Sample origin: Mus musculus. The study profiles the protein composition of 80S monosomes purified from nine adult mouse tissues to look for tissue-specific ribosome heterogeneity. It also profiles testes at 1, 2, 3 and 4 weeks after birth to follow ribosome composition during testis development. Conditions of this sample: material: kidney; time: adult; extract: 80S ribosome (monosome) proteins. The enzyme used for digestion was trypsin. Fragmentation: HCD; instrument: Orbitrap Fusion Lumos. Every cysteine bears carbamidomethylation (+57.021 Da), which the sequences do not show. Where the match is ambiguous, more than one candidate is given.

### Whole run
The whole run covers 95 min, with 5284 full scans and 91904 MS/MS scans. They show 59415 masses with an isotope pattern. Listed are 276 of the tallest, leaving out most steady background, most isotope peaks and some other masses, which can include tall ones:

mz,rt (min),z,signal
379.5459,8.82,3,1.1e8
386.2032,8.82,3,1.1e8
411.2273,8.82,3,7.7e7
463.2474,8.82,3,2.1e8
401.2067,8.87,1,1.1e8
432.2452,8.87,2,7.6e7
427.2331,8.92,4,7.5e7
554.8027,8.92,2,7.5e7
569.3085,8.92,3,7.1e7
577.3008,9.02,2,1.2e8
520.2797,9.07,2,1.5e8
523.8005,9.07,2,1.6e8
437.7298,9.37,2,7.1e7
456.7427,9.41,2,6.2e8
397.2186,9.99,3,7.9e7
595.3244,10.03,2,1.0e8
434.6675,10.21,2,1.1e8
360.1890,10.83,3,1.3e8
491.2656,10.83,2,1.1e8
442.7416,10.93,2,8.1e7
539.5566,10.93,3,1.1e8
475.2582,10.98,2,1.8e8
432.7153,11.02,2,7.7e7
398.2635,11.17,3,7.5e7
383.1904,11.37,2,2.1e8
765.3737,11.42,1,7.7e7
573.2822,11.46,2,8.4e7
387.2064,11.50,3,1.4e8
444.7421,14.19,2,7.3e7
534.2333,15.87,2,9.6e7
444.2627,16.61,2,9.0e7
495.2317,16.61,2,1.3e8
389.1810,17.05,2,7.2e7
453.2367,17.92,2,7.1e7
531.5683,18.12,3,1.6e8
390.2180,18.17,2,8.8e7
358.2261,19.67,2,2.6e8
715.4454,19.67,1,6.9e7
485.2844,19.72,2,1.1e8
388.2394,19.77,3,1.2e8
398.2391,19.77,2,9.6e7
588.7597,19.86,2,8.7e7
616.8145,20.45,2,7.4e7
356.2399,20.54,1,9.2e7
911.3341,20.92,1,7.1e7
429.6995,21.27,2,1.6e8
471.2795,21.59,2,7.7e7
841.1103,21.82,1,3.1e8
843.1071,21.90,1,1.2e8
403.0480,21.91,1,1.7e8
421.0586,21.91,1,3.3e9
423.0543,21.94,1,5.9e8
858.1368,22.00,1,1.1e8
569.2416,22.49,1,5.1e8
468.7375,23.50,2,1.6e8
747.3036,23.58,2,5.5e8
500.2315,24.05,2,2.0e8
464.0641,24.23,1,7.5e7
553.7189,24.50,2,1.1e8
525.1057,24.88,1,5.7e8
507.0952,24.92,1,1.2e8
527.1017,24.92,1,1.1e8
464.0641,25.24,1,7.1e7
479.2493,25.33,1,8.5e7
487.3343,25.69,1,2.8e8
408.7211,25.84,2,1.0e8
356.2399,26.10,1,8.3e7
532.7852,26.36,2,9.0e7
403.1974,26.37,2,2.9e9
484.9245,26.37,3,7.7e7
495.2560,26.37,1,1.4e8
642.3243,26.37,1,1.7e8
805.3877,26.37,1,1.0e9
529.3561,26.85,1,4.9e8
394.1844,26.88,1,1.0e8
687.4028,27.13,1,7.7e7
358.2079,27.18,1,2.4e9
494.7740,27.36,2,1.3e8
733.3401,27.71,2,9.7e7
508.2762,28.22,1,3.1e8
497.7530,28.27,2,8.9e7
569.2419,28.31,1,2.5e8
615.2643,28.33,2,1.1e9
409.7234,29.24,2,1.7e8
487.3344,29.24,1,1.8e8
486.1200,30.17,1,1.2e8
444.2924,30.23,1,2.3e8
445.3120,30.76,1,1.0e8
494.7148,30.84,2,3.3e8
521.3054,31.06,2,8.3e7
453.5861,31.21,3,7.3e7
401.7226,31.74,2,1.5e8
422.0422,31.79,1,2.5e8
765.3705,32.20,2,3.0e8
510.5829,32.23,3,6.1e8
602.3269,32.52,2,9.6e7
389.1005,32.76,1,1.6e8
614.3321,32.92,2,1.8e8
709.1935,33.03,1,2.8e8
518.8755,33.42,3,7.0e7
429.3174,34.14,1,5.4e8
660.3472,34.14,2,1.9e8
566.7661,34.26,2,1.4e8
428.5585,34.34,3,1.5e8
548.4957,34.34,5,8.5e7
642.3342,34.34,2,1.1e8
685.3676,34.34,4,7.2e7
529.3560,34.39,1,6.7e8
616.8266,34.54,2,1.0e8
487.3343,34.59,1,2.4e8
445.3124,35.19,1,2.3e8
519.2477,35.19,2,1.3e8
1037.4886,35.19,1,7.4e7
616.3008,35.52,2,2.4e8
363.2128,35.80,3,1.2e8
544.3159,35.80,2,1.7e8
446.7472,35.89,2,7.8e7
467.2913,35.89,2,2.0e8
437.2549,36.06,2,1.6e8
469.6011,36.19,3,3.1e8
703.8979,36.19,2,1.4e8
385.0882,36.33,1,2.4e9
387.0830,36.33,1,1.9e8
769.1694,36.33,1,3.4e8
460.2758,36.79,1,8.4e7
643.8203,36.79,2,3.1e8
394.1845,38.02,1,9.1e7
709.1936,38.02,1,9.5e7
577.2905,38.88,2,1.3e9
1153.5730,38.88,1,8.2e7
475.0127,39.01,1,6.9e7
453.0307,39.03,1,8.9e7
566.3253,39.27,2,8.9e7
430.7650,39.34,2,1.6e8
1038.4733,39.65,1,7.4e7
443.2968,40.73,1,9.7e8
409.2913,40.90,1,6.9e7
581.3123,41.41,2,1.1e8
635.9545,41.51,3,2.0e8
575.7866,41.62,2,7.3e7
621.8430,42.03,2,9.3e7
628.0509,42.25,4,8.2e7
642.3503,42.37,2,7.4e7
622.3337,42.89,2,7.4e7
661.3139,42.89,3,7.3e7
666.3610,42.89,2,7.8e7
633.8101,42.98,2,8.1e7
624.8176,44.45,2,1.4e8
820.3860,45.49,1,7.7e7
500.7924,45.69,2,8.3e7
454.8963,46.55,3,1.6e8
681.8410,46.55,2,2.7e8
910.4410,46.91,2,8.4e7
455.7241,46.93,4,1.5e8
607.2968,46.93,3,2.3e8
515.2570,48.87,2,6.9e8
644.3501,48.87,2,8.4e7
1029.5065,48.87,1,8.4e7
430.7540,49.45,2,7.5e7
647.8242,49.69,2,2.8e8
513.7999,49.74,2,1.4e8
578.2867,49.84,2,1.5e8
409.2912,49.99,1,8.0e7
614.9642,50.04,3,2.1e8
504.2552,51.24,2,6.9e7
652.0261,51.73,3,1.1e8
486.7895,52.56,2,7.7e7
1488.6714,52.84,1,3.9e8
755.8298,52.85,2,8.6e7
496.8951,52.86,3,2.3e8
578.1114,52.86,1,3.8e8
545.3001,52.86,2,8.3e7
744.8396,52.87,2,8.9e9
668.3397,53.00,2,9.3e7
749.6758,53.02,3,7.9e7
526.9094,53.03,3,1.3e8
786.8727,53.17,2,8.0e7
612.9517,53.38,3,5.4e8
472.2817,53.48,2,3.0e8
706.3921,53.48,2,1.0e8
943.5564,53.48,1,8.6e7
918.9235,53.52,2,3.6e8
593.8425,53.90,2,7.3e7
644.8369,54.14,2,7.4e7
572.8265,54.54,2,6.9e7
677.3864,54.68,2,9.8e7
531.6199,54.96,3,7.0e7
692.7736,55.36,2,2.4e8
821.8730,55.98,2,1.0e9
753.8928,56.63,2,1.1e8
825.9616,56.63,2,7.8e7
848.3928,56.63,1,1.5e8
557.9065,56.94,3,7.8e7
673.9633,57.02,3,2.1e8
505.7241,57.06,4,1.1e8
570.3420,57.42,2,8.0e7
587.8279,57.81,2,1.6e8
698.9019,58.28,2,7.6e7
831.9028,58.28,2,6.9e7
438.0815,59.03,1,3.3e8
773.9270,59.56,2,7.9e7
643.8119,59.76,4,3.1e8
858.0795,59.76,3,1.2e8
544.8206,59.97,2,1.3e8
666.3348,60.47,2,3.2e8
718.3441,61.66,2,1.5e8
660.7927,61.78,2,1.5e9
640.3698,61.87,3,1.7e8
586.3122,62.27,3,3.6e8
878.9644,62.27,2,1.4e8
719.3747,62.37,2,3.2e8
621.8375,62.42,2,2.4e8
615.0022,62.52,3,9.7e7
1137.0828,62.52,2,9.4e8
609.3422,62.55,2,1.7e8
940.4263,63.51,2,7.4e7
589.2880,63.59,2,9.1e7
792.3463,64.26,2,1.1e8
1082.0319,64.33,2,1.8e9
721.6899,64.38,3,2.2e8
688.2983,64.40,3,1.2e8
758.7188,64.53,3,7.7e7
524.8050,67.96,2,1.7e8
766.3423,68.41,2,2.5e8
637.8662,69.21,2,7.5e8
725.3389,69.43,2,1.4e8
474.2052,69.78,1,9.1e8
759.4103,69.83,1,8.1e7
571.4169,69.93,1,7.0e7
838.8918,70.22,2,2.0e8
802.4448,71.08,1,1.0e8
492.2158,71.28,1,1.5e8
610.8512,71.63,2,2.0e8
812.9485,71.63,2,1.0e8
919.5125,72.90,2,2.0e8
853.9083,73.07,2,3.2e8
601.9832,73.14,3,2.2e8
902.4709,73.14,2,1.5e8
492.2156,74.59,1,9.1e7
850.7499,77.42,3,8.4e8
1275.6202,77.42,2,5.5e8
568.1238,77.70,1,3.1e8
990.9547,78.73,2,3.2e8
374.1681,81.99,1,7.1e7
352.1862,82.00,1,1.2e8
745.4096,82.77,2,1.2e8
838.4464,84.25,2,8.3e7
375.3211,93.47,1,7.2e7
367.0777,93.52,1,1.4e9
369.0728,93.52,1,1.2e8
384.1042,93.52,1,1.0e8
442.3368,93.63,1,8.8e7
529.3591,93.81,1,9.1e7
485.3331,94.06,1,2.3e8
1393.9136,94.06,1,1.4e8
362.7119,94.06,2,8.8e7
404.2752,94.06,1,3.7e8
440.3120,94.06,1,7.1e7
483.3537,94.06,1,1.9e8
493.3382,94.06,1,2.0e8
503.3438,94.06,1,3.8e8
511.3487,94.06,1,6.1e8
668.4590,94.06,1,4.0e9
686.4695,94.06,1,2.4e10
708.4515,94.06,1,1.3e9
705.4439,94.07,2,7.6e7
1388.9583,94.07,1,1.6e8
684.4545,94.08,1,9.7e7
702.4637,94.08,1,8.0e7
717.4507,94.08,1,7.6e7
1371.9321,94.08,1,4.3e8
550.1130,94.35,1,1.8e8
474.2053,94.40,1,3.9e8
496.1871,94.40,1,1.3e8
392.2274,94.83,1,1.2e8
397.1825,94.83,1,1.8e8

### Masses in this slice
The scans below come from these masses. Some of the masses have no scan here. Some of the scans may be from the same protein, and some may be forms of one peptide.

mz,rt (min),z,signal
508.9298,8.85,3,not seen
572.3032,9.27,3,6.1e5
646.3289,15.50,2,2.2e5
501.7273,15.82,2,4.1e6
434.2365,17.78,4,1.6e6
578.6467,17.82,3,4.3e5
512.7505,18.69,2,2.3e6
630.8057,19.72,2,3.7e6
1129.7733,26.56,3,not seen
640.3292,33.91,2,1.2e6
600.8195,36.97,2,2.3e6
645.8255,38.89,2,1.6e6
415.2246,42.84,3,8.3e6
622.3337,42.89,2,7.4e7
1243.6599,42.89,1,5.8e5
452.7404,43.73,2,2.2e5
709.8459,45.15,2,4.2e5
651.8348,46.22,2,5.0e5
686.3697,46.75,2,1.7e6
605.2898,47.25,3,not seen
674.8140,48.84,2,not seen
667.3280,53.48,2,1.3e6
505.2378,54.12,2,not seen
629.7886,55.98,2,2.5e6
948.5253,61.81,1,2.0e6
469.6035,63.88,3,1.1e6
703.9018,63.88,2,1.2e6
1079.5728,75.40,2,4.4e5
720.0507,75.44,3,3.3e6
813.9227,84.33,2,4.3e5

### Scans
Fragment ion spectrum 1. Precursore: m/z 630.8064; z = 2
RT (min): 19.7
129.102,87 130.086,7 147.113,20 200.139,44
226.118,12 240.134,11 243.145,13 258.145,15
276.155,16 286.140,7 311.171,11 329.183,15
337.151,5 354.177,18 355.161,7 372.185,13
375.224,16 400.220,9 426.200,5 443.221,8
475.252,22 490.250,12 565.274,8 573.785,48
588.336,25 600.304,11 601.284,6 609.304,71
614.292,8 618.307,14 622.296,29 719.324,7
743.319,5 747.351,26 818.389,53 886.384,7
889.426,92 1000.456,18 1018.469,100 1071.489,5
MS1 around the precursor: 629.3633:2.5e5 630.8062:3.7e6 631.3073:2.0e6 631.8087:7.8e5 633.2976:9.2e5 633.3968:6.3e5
Fragment annotation:
y1-H2O 129.10
y1-NH3 130.09
y1 147.11
b2-NH3 226.12
b2 243.15
y2-H2O 258.15
y2 276.16
internal KEA-H2O 311.17
internal KEA 329.18
b3-H2O 354.18
b3-NH3 355.16
b3 372.19
y3 375.22
internal KEAA 400.22
b4-NH3 426.20
b4 443.22
y4 490.25
y10-NH3++ 565.27
y10++ 573.79
y5-H2O 600.30
y5-NH3 601.28
y5 618.31
p-NH3++ 622.30
y6 747.35
y7 818.39
b8 886.38
y8 889.43
y9-H2O 1000.46
y9 1018.47
Leading candidate: (+43.01)-AKEAAEQDVEK
Confidence: highly likely

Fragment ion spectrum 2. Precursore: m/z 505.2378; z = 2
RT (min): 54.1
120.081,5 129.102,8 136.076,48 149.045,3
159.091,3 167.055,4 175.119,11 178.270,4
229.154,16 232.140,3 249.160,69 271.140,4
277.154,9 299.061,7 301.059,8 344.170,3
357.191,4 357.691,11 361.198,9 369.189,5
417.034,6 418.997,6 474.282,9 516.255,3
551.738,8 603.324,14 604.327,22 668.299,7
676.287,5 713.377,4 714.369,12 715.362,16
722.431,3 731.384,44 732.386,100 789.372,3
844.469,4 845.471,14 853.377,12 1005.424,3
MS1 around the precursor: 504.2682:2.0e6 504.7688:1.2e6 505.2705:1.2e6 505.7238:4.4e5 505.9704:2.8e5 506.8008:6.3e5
Fragment annotation:
immonium F 120.08
a1 129.10
y1 175.12
y2 232.14
b3 271.14
y6 668.30
y9 853.38
Leading candidate: (+43.01)-LGGASSFDGR
Confidence: about even

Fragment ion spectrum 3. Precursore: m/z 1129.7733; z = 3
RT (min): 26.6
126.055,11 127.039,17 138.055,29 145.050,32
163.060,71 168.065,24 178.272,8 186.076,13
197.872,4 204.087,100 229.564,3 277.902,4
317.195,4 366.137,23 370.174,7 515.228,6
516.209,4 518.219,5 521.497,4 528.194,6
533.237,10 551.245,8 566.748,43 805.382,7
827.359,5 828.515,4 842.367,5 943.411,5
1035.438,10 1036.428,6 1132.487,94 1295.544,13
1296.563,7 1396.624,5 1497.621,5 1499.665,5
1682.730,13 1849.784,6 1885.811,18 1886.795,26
Fragment annotation:
HexNAc fragment oxonium 138.06
HexNAc-2H2O oxonium 168.07
HexNAc-H2O oxonium 186.08
HexNAc oxonium 204.09
y3 317.20
HexHexNAc oxonium 366.14
b4-H2O 370.17
y9++ 518.22
Hex2HexNAc oxonium 528.19
b5-H2O 533.24
b5 551.25
y10++ 566.75
Y1++ 943.41
y9 1035.44
b9 1036.43
y10 1132.49
y11 1295.54
y12 1396.62
y13 1497.62
Y0 1682.73
Y1 1885.81
Leading candidate: N(+1702.58)ATTYPPMCSQDAAR as its M+2 isotope
Confidence: highly likely

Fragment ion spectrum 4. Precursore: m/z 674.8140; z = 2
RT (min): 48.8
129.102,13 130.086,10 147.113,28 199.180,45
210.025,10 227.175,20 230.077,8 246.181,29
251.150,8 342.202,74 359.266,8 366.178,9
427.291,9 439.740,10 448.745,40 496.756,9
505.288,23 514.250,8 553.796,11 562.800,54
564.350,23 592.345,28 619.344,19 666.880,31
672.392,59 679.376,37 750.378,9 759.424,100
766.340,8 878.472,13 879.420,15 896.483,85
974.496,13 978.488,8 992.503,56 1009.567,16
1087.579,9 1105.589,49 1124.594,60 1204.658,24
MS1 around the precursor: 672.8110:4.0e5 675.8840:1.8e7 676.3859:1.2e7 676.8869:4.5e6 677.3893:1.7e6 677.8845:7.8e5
Fragment annotation:
y1-H2O 129.10
y1-NH3 130.09
y1 147.11
y2 246.18
y8 974.50
Leading candidate: MENHFDDITVK
Confidence: about even
Lower-ranked matches: (+43.01)-EGASEEEINLSK, less likely

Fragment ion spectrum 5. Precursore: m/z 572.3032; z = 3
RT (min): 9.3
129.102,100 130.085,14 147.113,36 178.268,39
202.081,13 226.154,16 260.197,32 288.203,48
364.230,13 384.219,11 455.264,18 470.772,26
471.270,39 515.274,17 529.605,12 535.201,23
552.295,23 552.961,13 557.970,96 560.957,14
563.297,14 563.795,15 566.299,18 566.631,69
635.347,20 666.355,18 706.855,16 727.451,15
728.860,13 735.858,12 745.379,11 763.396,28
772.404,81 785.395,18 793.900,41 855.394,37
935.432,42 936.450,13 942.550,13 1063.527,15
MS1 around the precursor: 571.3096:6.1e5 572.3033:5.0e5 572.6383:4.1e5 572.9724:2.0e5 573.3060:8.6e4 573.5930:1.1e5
Fragment annotation:
y1-H2O 129.10
y1-NH3 130.09
y1 147.11
b2 226.15
y2 260.20
b4 384.22
y15+++ 529.61
b11++ 563.80
p-H2O+++ 566.30
p-NH3+++ 566.63
b6-NH3 635.35
y14++ 745.38
y15-NH3++ 785.40
y15++ 793.90
y9 935.43
y10 1063.53
Leading candidate: KPSAPK(+43.01)KGDSSAEELK
Confidence: highly likely

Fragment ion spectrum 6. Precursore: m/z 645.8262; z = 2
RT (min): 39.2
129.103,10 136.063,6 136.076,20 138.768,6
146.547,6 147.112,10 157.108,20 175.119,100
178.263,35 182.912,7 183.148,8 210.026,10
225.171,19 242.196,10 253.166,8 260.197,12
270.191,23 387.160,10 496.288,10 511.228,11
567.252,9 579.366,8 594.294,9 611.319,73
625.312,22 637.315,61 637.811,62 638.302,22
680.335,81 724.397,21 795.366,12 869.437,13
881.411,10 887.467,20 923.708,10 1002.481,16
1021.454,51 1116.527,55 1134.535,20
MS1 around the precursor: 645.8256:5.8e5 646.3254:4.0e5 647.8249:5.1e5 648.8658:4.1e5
Fragment annotation:
immonium Y 136.08
y1-H2O 157.11
y1 175.12
a2 242.20
b2-NH3 253.17
b2 270.19
y3-NH3 387.16
b4 496.29
y8++ 511.23
y4 567.25
b5-NH3 594.29
b5 611.32
p-NH3++ 637.32
y5 680.34
b6 724.40
y6 795.37
b7-H2O 869.44
b7 887.47
y8 1021.45
b9 1116.53
y9 1134.54
Leading candidate: RLPEDLYNDR
Confidence: almost certain

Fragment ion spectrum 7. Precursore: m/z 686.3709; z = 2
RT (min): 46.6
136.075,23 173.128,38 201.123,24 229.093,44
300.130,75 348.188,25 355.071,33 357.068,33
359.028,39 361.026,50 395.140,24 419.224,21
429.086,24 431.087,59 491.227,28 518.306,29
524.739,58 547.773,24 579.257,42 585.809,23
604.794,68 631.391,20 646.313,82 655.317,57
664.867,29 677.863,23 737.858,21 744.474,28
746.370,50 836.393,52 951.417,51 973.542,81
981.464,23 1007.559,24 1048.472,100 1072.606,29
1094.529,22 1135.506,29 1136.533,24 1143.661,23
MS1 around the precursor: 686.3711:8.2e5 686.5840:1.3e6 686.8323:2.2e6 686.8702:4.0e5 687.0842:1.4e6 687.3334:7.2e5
Fragment annotation:
b2 229.09
b3 300.13
y4 518.31
y5 631.39
p-NH3++ 677.86
y6 744.47
y8 973.54
y9 1072.61
y10 1143.66
Leading candidate: (+43.01)-GQAVNDLITNRK
Confidence: more likely than not

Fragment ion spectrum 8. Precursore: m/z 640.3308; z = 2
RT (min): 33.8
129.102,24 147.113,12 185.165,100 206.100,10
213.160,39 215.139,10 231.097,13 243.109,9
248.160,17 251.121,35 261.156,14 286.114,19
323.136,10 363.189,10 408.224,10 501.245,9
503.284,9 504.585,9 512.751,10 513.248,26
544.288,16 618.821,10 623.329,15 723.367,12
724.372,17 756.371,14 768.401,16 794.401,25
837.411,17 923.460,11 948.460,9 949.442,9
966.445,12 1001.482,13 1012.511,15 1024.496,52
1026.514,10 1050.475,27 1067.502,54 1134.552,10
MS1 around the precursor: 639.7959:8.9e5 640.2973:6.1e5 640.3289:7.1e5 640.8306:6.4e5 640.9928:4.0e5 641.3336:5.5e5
Fragment annotation:
y1-H2O 129.10
y1 147.11
a2 185.17
b2 213.16
y3 408.22
y6 837.41
y7 966.45
y8-NH3 1050.48
y8 1067.50
Leading candidate: VITEEEK(+43.01)NFK
Confidence: highly likely

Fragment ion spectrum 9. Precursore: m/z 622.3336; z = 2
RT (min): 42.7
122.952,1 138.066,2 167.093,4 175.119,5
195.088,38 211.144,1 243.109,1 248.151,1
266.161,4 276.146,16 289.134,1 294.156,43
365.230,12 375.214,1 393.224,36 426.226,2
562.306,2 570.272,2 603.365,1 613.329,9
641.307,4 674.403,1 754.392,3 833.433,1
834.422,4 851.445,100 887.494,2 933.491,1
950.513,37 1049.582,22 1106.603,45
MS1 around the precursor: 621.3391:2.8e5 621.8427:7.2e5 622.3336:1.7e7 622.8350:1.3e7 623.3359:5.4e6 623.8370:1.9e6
Fragment annotation:
a2 167.09
y1 175.12
b2 195.09
internal PL 211.14
a3 266.16
b3-H2O 276.15
y2-NH3 289.13
b3 294.16
a4 365.23
b4-H2O 375.21
b4 393.22
y7++ 426.23
y4 570.27
b6 603.37
p-H2O++ 613.33
y5 641.31
b7 674.40
y6 754.39
y7-H2O 833.43
y7-NH3 834.42
y7 851.45
y8-NH3 933.49
y8 950.51
y9 1049.58
y10 1106.60
Leading candidate: HGVVPLATYMR
Confidence: almost certain

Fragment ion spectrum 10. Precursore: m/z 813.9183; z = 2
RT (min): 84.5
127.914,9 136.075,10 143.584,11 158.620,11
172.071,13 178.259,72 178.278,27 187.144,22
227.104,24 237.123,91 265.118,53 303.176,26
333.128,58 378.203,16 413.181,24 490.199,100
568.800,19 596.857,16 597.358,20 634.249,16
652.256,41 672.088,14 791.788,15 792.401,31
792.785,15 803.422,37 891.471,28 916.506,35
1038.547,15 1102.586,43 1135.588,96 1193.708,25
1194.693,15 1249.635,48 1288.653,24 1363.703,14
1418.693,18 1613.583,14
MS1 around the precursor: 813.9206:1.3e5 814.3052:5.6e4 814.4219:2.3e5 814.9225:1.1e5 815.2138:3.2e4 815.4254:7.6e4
Fragment annotation:
immonium Y 136.08
a2 237.12
b2 265.12
y2 303.18
b3 378.20
y6 792.40
y7 891.47
y8 1038.55
y9 1135.59
y10 1249.64
Leading candidate: TYINPFVNFLDQR
Confidence: almost certain

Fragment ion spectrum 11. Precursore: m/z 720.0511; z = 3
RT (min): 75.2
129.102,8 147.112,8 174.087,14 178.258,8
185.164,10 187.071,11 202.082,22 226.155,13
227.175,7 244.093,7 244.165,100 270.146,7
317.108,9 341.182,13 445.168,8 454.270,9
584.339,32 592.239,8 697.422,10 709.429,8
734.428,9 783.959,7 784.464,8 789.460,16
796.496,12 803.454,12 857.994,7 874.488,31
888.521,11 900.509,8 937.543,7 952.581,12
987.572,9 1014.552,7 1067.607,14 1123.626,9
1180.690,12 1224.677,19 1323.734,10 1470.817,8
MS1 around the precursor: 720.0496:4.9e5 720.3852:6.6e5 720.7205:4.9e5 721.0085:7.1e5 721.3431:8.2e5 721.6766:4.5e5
Fragment annotation:
y1-H2O 129.10
y1 147.11
a2 174.09
b2 202.08
y2-H2O 226.16
internal DQ 244.09
y2 244.17
b3 317.11
y3-H2O 341.18
b4 445.17
y5 584.34
b5 592.24
y6 697.42
y14++ 734.43
y15++ 783.96
y15++ isotope 784.46
y7 796.50
y9 952.58
y10 1067.61
y11 1180.69
Leading candidate: NSDQFVTSVLDGVVLPKDPK
Confidence: almost certain

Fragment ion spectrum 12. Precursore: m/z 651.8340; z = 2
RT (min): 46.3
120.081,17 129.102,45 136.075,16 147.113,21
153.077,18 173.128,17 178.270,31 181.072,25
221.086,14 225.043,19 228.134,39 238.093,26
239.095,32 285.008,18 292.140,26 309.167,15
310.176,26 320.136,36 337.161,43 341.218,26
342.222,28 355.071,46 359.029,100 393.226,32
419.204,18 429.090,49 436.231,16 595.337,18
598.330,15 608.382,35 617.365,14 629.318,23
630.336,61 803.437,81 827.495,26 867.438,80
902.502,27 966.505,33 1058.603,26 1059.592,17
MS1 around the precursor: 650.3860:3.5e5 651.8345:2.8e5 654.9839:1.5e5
Fragment annotation:
immonium Y 136.08
a1 153.08
b1 181.07
b2 238.09
a3 309.17
b3 337.16
b4 436.23
y7-CH4SO 803.44
y7 867.44
y8-CH4SO 902.50
y8 966.51
y10-CH4SO 1058.60
Leading candidate: (+43.01)-HGVVPLATYM(+15.99)R
Confidence: about even

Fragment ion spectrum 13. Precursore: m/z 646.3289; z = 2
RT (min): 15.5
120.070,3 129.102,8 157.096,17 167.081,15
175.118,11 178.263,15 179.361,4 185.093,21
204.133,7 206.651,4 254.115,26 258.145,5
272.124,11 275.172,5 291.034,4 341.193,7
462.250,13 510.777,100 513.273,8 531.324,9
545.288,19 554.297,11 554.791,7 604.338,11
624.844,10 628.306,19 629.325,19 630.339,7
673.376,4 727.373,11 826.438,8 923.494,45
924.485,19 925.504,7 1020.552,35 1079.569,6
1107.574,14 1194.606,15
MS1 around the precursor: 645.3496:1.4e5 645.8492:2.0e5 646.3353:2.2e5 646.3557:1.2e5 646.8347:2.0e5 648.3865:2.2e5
Fragment annotation:
y1-H2O 129.10
a2 157.10
b2-H2O 167.08
b2 185.09
y2 204.13
b3-H2O 254.12
b3 272.12
y3 341.19
y9++ 462.25
y10++ 510.78
y5 513.27
y11-H2O++ 545.29
y11++ 554.30
y6 628.31
y7 727.37
y8 826.44
y9 923.49
y10 1020.55
y11 1107.57
y12 1194.61
Leading candidate: PSSPPVVDTAHGK
Confidence: highly likely

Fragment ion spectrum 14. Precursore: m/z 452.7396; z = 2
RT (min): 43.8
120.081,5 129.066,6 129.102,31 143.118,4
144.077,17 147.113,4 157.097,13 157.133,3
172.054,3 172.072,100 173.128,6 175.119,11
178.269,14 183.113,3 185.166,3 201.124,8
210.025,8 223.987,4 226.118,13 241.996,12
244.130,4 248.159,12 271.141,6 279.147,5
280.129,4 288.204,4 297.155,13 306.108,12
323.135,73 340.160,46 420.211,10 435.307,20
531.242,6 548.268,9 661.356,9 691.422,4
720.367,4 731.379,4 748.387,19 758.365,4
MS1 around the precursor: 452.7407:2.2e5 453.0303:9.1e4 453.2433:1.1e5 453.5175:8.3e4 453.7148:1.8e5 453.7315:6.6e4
Fragment annotation:
a1 129.10
y1 147.11
b1 157.10
b2-H2O 226.12
b2 244.13
y2 248.16
y4 420.21
y5-NH3 531.24
y5 548.27
y6 661.36
y7 748.39
b7 758.37
Leading candidate: (+43.01)-LSLQGDTK
Confidence: highly likely

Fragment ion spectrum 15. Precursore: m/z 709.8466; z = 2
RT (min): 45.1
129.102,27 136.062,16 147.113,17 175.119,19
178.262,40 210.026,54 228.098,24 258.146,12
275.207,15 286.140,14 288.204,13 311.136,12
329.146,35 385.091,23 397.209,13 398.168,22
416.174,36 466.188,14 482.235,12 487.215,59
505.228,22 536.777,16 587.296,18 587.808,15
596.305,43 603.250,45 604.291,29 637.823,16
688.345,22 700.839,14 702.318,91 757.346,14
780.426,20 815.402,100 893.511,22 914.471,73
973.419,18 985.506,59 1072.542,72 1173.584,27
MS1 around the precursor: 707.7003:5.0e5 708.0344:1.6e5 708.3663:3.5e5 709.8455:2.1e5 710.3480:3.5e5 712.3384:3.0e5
Fragment annotation:
y1 175.12
b2-H2O 228.10
internal SAV 258.15
b3-H2O 329.15
b4-H2O 416.17
y3 466.19
b5-H2O 487.22
b5 505.23
y9++ 536.78
y10++ 587.30
y4 603.25
b6 604.29
y11++ 637.82
p-H2O++ 700.84
y5 702.32
y6 815.40
y7 914.47
y8 985.51
y9 1072.54
y10 1173.58
Leading candidate: (+43.01)-TTTSAVIVHCMR
Confidence: highly likely

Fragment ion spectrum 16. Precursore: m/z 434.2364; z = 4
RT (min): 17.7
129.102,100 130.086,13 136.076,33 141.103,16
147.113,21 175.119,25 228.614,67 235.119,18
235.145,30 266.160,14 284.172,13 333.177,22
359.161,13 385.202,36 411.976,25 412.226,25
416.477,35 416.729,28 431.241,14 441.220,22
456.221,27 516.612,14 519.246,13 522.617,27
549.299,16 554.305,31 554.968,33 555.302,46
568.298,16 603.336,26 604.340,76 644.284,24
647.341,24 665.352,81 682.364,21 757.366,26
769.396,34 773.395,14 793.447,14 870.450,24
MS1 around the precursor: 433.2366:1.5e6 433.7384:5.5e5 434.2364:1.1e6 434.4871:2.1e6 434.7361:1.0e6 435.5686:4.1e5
Fragment annotation:
y1-H2O 129.10
y1-NH3 130.09
a2 141.10
y1 147.11
y2-H2O 266.16
y2 284.17
y5++ 333.18
b4 412.23
y14++++ 416.48
y14++++ isotope 416.73
y3 431.24
internal PSRN(+0.98) 456.22
internal PHFH 519.25
y13+++ 522.62
y14+++ 554.97
y14+++ isotope 555.30
y4 568.30
y10++ 604.34
internal PSRN(+0.98)GM 644.28
y5 665.35
y6 793.45
Leading candidate: APSRN(+0.98)GMILKPHFHK
Confidence: highly likely

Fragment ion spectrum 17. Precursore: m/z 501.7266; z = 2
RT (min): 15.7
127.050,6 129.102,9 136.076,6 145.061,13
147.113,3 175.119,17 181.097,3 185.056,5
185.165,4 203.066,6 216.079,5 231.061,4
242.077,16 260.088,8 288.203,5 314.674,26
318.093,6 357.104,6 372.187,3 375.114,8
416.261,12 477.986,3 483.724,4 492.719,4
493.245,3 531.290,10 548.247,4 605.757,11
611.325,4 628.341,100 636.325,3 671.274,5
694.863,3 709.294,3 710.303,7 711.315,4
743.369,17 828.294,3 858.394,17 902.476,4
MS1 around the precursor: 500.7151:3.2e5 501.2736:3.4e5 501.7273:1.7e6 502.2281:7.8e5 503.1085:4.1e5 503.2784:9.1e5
Fragment annotation:
b2-H2O 127.05
b2 145.06
y1 175.12
internal SD-H2O 185.06
internal SD 203.07
internal DD 231.06
b3-H2O 242.08
b3 260.09
y2 288.20
y5++ 314.67
internal SDD 318.09
b4-H2O 357.10
y6++ 372.19
b4 375.11
y3 416.26
p-H2O++ 492.72
y4 531.29
y5 628.34
y6 743.37
y7 858.39
Leading candidate: GSDDPDQIR
Confidence: almost certain

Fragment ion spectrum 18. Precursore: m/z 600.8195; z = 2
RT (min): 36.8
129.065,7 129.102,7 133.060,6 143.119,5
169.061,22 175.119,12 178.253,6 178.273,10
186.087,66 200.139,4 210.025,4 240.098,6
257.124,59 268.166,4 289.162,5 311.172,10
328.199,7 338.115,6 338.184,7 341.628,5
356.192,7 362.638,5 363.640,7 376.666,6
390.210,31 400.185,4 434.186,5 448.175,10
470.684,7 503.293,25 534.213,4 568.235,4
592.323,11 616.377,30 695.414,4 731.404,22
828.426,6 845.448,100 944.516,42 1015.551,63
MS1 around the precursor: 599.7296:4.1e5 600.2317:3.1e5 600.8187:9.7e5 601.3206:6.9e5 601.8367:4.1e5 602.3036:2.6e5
Fragment annotation:
b2-NH3 169.06
y1 175.12
b2 186.09
b3-NH3 240.10
b3 257.12
y2 289.16
a4 328.20
b4-H2O 338.18
b4 356.19
y3 390.21
internal AVND 400.19
y4 503.29
b6-NH3 568.24
y5 616.38
y6 731.40
y7-NH3 828.43
y7 845.45
y8 944.52
y9 1015.55
Leading candidate: GQAVNDLITNR
Confidence: almost certain

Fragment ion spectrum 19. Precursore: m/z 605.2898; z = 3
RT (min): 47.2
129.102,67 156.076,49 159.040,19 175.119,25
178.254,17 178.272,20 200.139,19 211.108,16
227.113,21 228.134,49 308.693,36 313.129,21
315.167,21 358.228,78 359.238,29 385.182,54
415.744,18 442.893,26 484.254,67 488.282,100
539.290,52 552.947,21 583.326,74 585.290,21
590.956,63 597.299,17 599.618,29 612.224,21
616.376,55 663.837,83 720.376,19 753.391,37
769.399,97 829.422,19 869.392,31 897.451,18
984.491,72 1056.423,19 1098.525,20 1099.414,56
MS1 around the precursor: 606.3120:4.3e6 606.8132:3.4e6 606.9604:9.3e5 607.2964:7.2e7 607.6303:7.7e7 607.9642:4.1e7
Fragment annotation:
b1 159.04
y1 175.12
y5++ 308.69
b5++ 313.13
y6++ 358.23
y3 359.24
y7++ 415.74
y4 488.28
p-NH3+++ 599.62
y5 616.38
y11++ 663.84
y12++ 720.38
b9 1099.41
Leading candidate: (+43.01)-DDTLHETEDVKEAIR
Confidence: more likely than not

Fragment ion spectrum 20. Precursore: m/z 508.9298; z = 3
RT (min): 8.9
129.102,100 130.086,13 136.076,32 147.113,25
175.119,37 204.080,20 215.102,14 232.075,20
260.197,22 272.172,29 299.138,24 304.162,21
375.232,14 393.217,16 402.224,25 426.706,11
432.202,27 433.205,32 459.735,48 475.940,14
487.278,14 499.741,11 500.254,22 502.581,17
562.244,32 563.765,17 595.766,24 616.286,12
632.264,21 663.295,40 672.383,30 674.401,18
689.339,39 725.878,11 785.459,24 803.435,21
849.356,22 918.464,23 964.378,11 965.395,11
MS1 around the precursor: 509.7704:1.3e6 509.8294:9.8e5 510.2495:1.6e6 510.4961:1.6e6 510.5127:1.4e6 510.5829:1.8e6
Fragment annotation:
y1 175.12
y5++ 304.16
y3 375.23
y7-NH3++ 426.71
b7 803.44
b8 918.46
Leading candidate: LQVISDFDMTLSR
Confidence: about even
Lower-ranked matches: NKTTEEEERFIK as its M+1 isotope, less likely

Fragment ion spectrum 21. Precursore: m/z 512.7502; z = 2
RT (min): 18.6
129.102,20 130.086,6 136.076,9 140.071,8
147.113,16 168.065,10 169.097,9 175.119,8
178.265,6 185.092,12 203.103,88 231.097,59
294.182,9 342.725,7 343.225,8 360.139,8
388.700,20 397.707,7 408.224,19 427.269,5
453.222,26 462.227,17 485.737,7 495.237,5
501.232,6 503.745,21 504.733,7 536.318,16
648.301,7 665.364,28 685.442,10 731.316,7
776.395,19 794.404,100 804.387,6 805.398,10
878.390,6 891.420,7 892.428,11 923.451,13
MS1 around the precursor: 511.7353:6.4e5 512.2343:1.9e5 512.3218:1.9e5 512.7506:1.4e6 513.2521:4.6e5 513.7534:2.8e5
Fragment annotation:
y1-H2O 129.10
y1-NH3 130.09
y1 147.11
a2 203.10
b2 231.10
y2 294.18
b3 360.14
y6-H2O++ 388.70
y6++ 397.71
y3 408.22
y7-H2O++ 453.22
y7++ 462.23
internal EEKN 501.23
p-H2O++ 503.75
y4 536.32
y5 665.36
b6 731.32
y6-H2O 776.40
y6 794.40
b7 878.39
y7 923.45
Leading candidate: TEEEKNFK
Confidence: almost certain

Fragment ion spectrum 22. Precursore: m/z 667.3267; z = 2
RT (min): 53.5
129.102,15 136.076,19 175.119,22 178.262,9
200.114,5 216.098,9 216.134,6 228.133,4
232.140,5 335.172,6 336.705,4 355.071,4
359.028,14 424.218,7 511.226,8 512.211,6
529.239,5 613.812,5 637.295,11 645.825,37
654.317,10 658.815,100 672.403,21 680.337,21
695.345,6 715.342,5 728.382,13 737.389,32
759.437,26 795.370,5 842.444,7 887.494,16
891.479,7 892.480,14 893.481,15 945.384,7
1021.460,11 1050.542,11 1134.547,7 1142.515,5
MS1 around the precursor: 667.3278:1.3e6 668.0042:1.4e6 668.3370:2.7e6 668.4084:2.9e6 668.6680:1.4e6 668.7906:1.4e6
Against scan 6, this peptide measures about 43.00 Da heavier. The peaks in common include that scan's y1, y5, y6, y8, y8++ and y9. Shifted by that mass: scan 6's b5 to 654.32.
Fragment annotation:
immonium Y 136.08
y1 175.12
b1 200.11
y8++ 511.23
b5-NH3 637.30
b5 654.32
p-NH3++ 658.82
y5 680.34
y6 795.37
y8 1021.46
y9 1134.55
b9-NH3 1142.52
Leading candidate: (+43.01)-RLPEDLYNDR
Confidence: highly likely

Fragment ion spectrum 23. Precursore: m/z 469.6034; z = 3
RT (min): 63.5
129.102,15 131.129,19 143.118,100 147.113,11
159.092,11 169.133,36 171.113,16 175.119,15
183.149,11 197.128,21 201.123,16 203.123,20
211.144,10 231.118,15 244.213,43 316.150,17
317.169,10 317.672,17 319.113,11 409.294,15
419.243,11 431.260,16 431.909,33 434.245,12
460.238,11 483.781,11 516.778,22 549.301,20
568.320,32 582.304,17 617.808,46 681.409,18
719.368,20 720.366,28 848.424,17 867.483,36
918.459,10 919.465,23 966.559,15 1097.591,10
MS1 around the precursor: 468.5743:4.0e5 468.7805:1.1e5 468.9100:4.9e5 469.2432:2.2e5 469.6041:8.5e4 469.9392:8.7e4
Fragment annotation:
y1-H2O 129.10
y1 147.11
immonium W 159.09
a2 183.15
b2 211.14
y5 431.26
y12+++ 431.91
y8++ 434.25
y9++ 483.78
y10++ 549.30
y6 568.32
y7 681.41
y8 867.48
y9 966.56
y10 1097.59
Leading candidate: LPVMVWIHGGGLK
Confidence: almost certain

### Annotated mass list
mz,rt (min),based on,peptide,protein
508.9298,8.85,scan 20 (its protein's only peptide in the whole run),LQVISDFDMTLSR (only a guess),"Nt5c3b, if the peptide is right (rests on one peptide)"
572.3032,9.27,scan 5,KPSAPK(+43.01)KGDSSAEELK,Rpl13
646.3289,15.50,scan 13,PSSPPVVDTAHGK,Ces1f
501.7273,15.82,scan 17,GSDDPDQIR,Ces1f
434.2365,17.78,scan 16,APSRN(+0.98)GMILKPHFHK,Rpl13
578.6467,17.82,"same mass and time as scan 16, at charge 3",APSRN(+0.98)GMILKPHFHK,Rpl13
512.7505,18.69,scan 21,TEEEKNFK,Rpl13
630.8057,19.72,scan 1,(+43.01)-AKEAAEQDVEK,Rpl13
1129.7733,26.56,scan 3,N(+1702.58)ATTYPPMCSQDAAR as its M+2 isotope,Ces1f
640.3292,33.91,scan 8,VITEEEK(+43.01)NFK,Rpl13
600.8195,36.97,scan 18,GQAVNDLITNR,Ces1f
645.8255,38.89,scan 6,RLPEDLYNDR,Uqcrb
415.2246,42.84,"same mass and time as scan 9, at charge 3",HGVVPLATYMR,Rpl21
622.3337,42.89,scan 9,HGVVPLATYMR,Rpl21
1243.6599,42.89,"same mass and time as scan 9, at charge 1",HGVVPLATYMR,Rpl21
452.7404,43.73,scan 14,(+43.01)-LSLQGDTK,Ces1f
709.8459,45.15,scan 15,(+43.01)-TTTSAVIVHCMR,Ces1f
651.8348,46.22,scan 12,(+43.01)-HGVVPLATYM(+15.99)R (only a guess),"Rpl21, if the peptide is right"
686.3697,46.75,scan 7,(+43.01)-GQAVNDLITNRK (uncertain),"Ces1f, if the peptide is right"
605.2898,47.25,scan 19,(+43.01)-DDTLHETEDVKEAIR (uncertain),"Uqcrb, if the peptide is right"
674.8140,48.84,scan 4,MENHFDDITVK (only a guess),-
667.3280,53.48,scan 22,(+43.01)-RLPEDLYNDR,Uqcrb
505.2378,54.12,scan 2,(+43.01)-LGGASSFDGR (only a guess),"Ces1f, if the peptide is right"
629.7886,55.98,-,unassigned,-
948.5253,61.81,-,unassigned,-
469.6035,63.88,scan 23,LPVMVWIHGGGLK,Ces1f
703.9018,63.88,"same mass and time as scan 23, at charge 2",LPVMVWIHGGGLK,Ces1f
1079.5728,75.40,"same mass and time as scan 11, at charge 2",NSDQFVTSVLDGVVLPKDPK,Ces1f
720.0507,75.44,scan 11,NSDQFVTSVLDGVVLPKDPK,Ces1f
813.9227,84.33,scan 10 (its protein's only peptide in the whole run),TYINPFVNFLDQR,Sec24a (rests on one peptide)

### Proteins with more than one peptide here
- Scans 1, 5, 8, 16 and 21: 5 peptides of Large ribosomal subunit protein eL13 (Rpl13, P47963). These scans cover residues 2-16, 130-145, 168-177 and 199-209 of its 211 residues.
- Scans 3, 11, 13, 14, 15, 17, 18 and 23: 8 peptides of Carboxylesterase 1F (Ces1f, Q91WU0). These scans cover residues 20-32, 79-104, 133-145, 275-286, 305-332 and 404-412 of its 561 residues. Scans 2 and 7 may belong here too.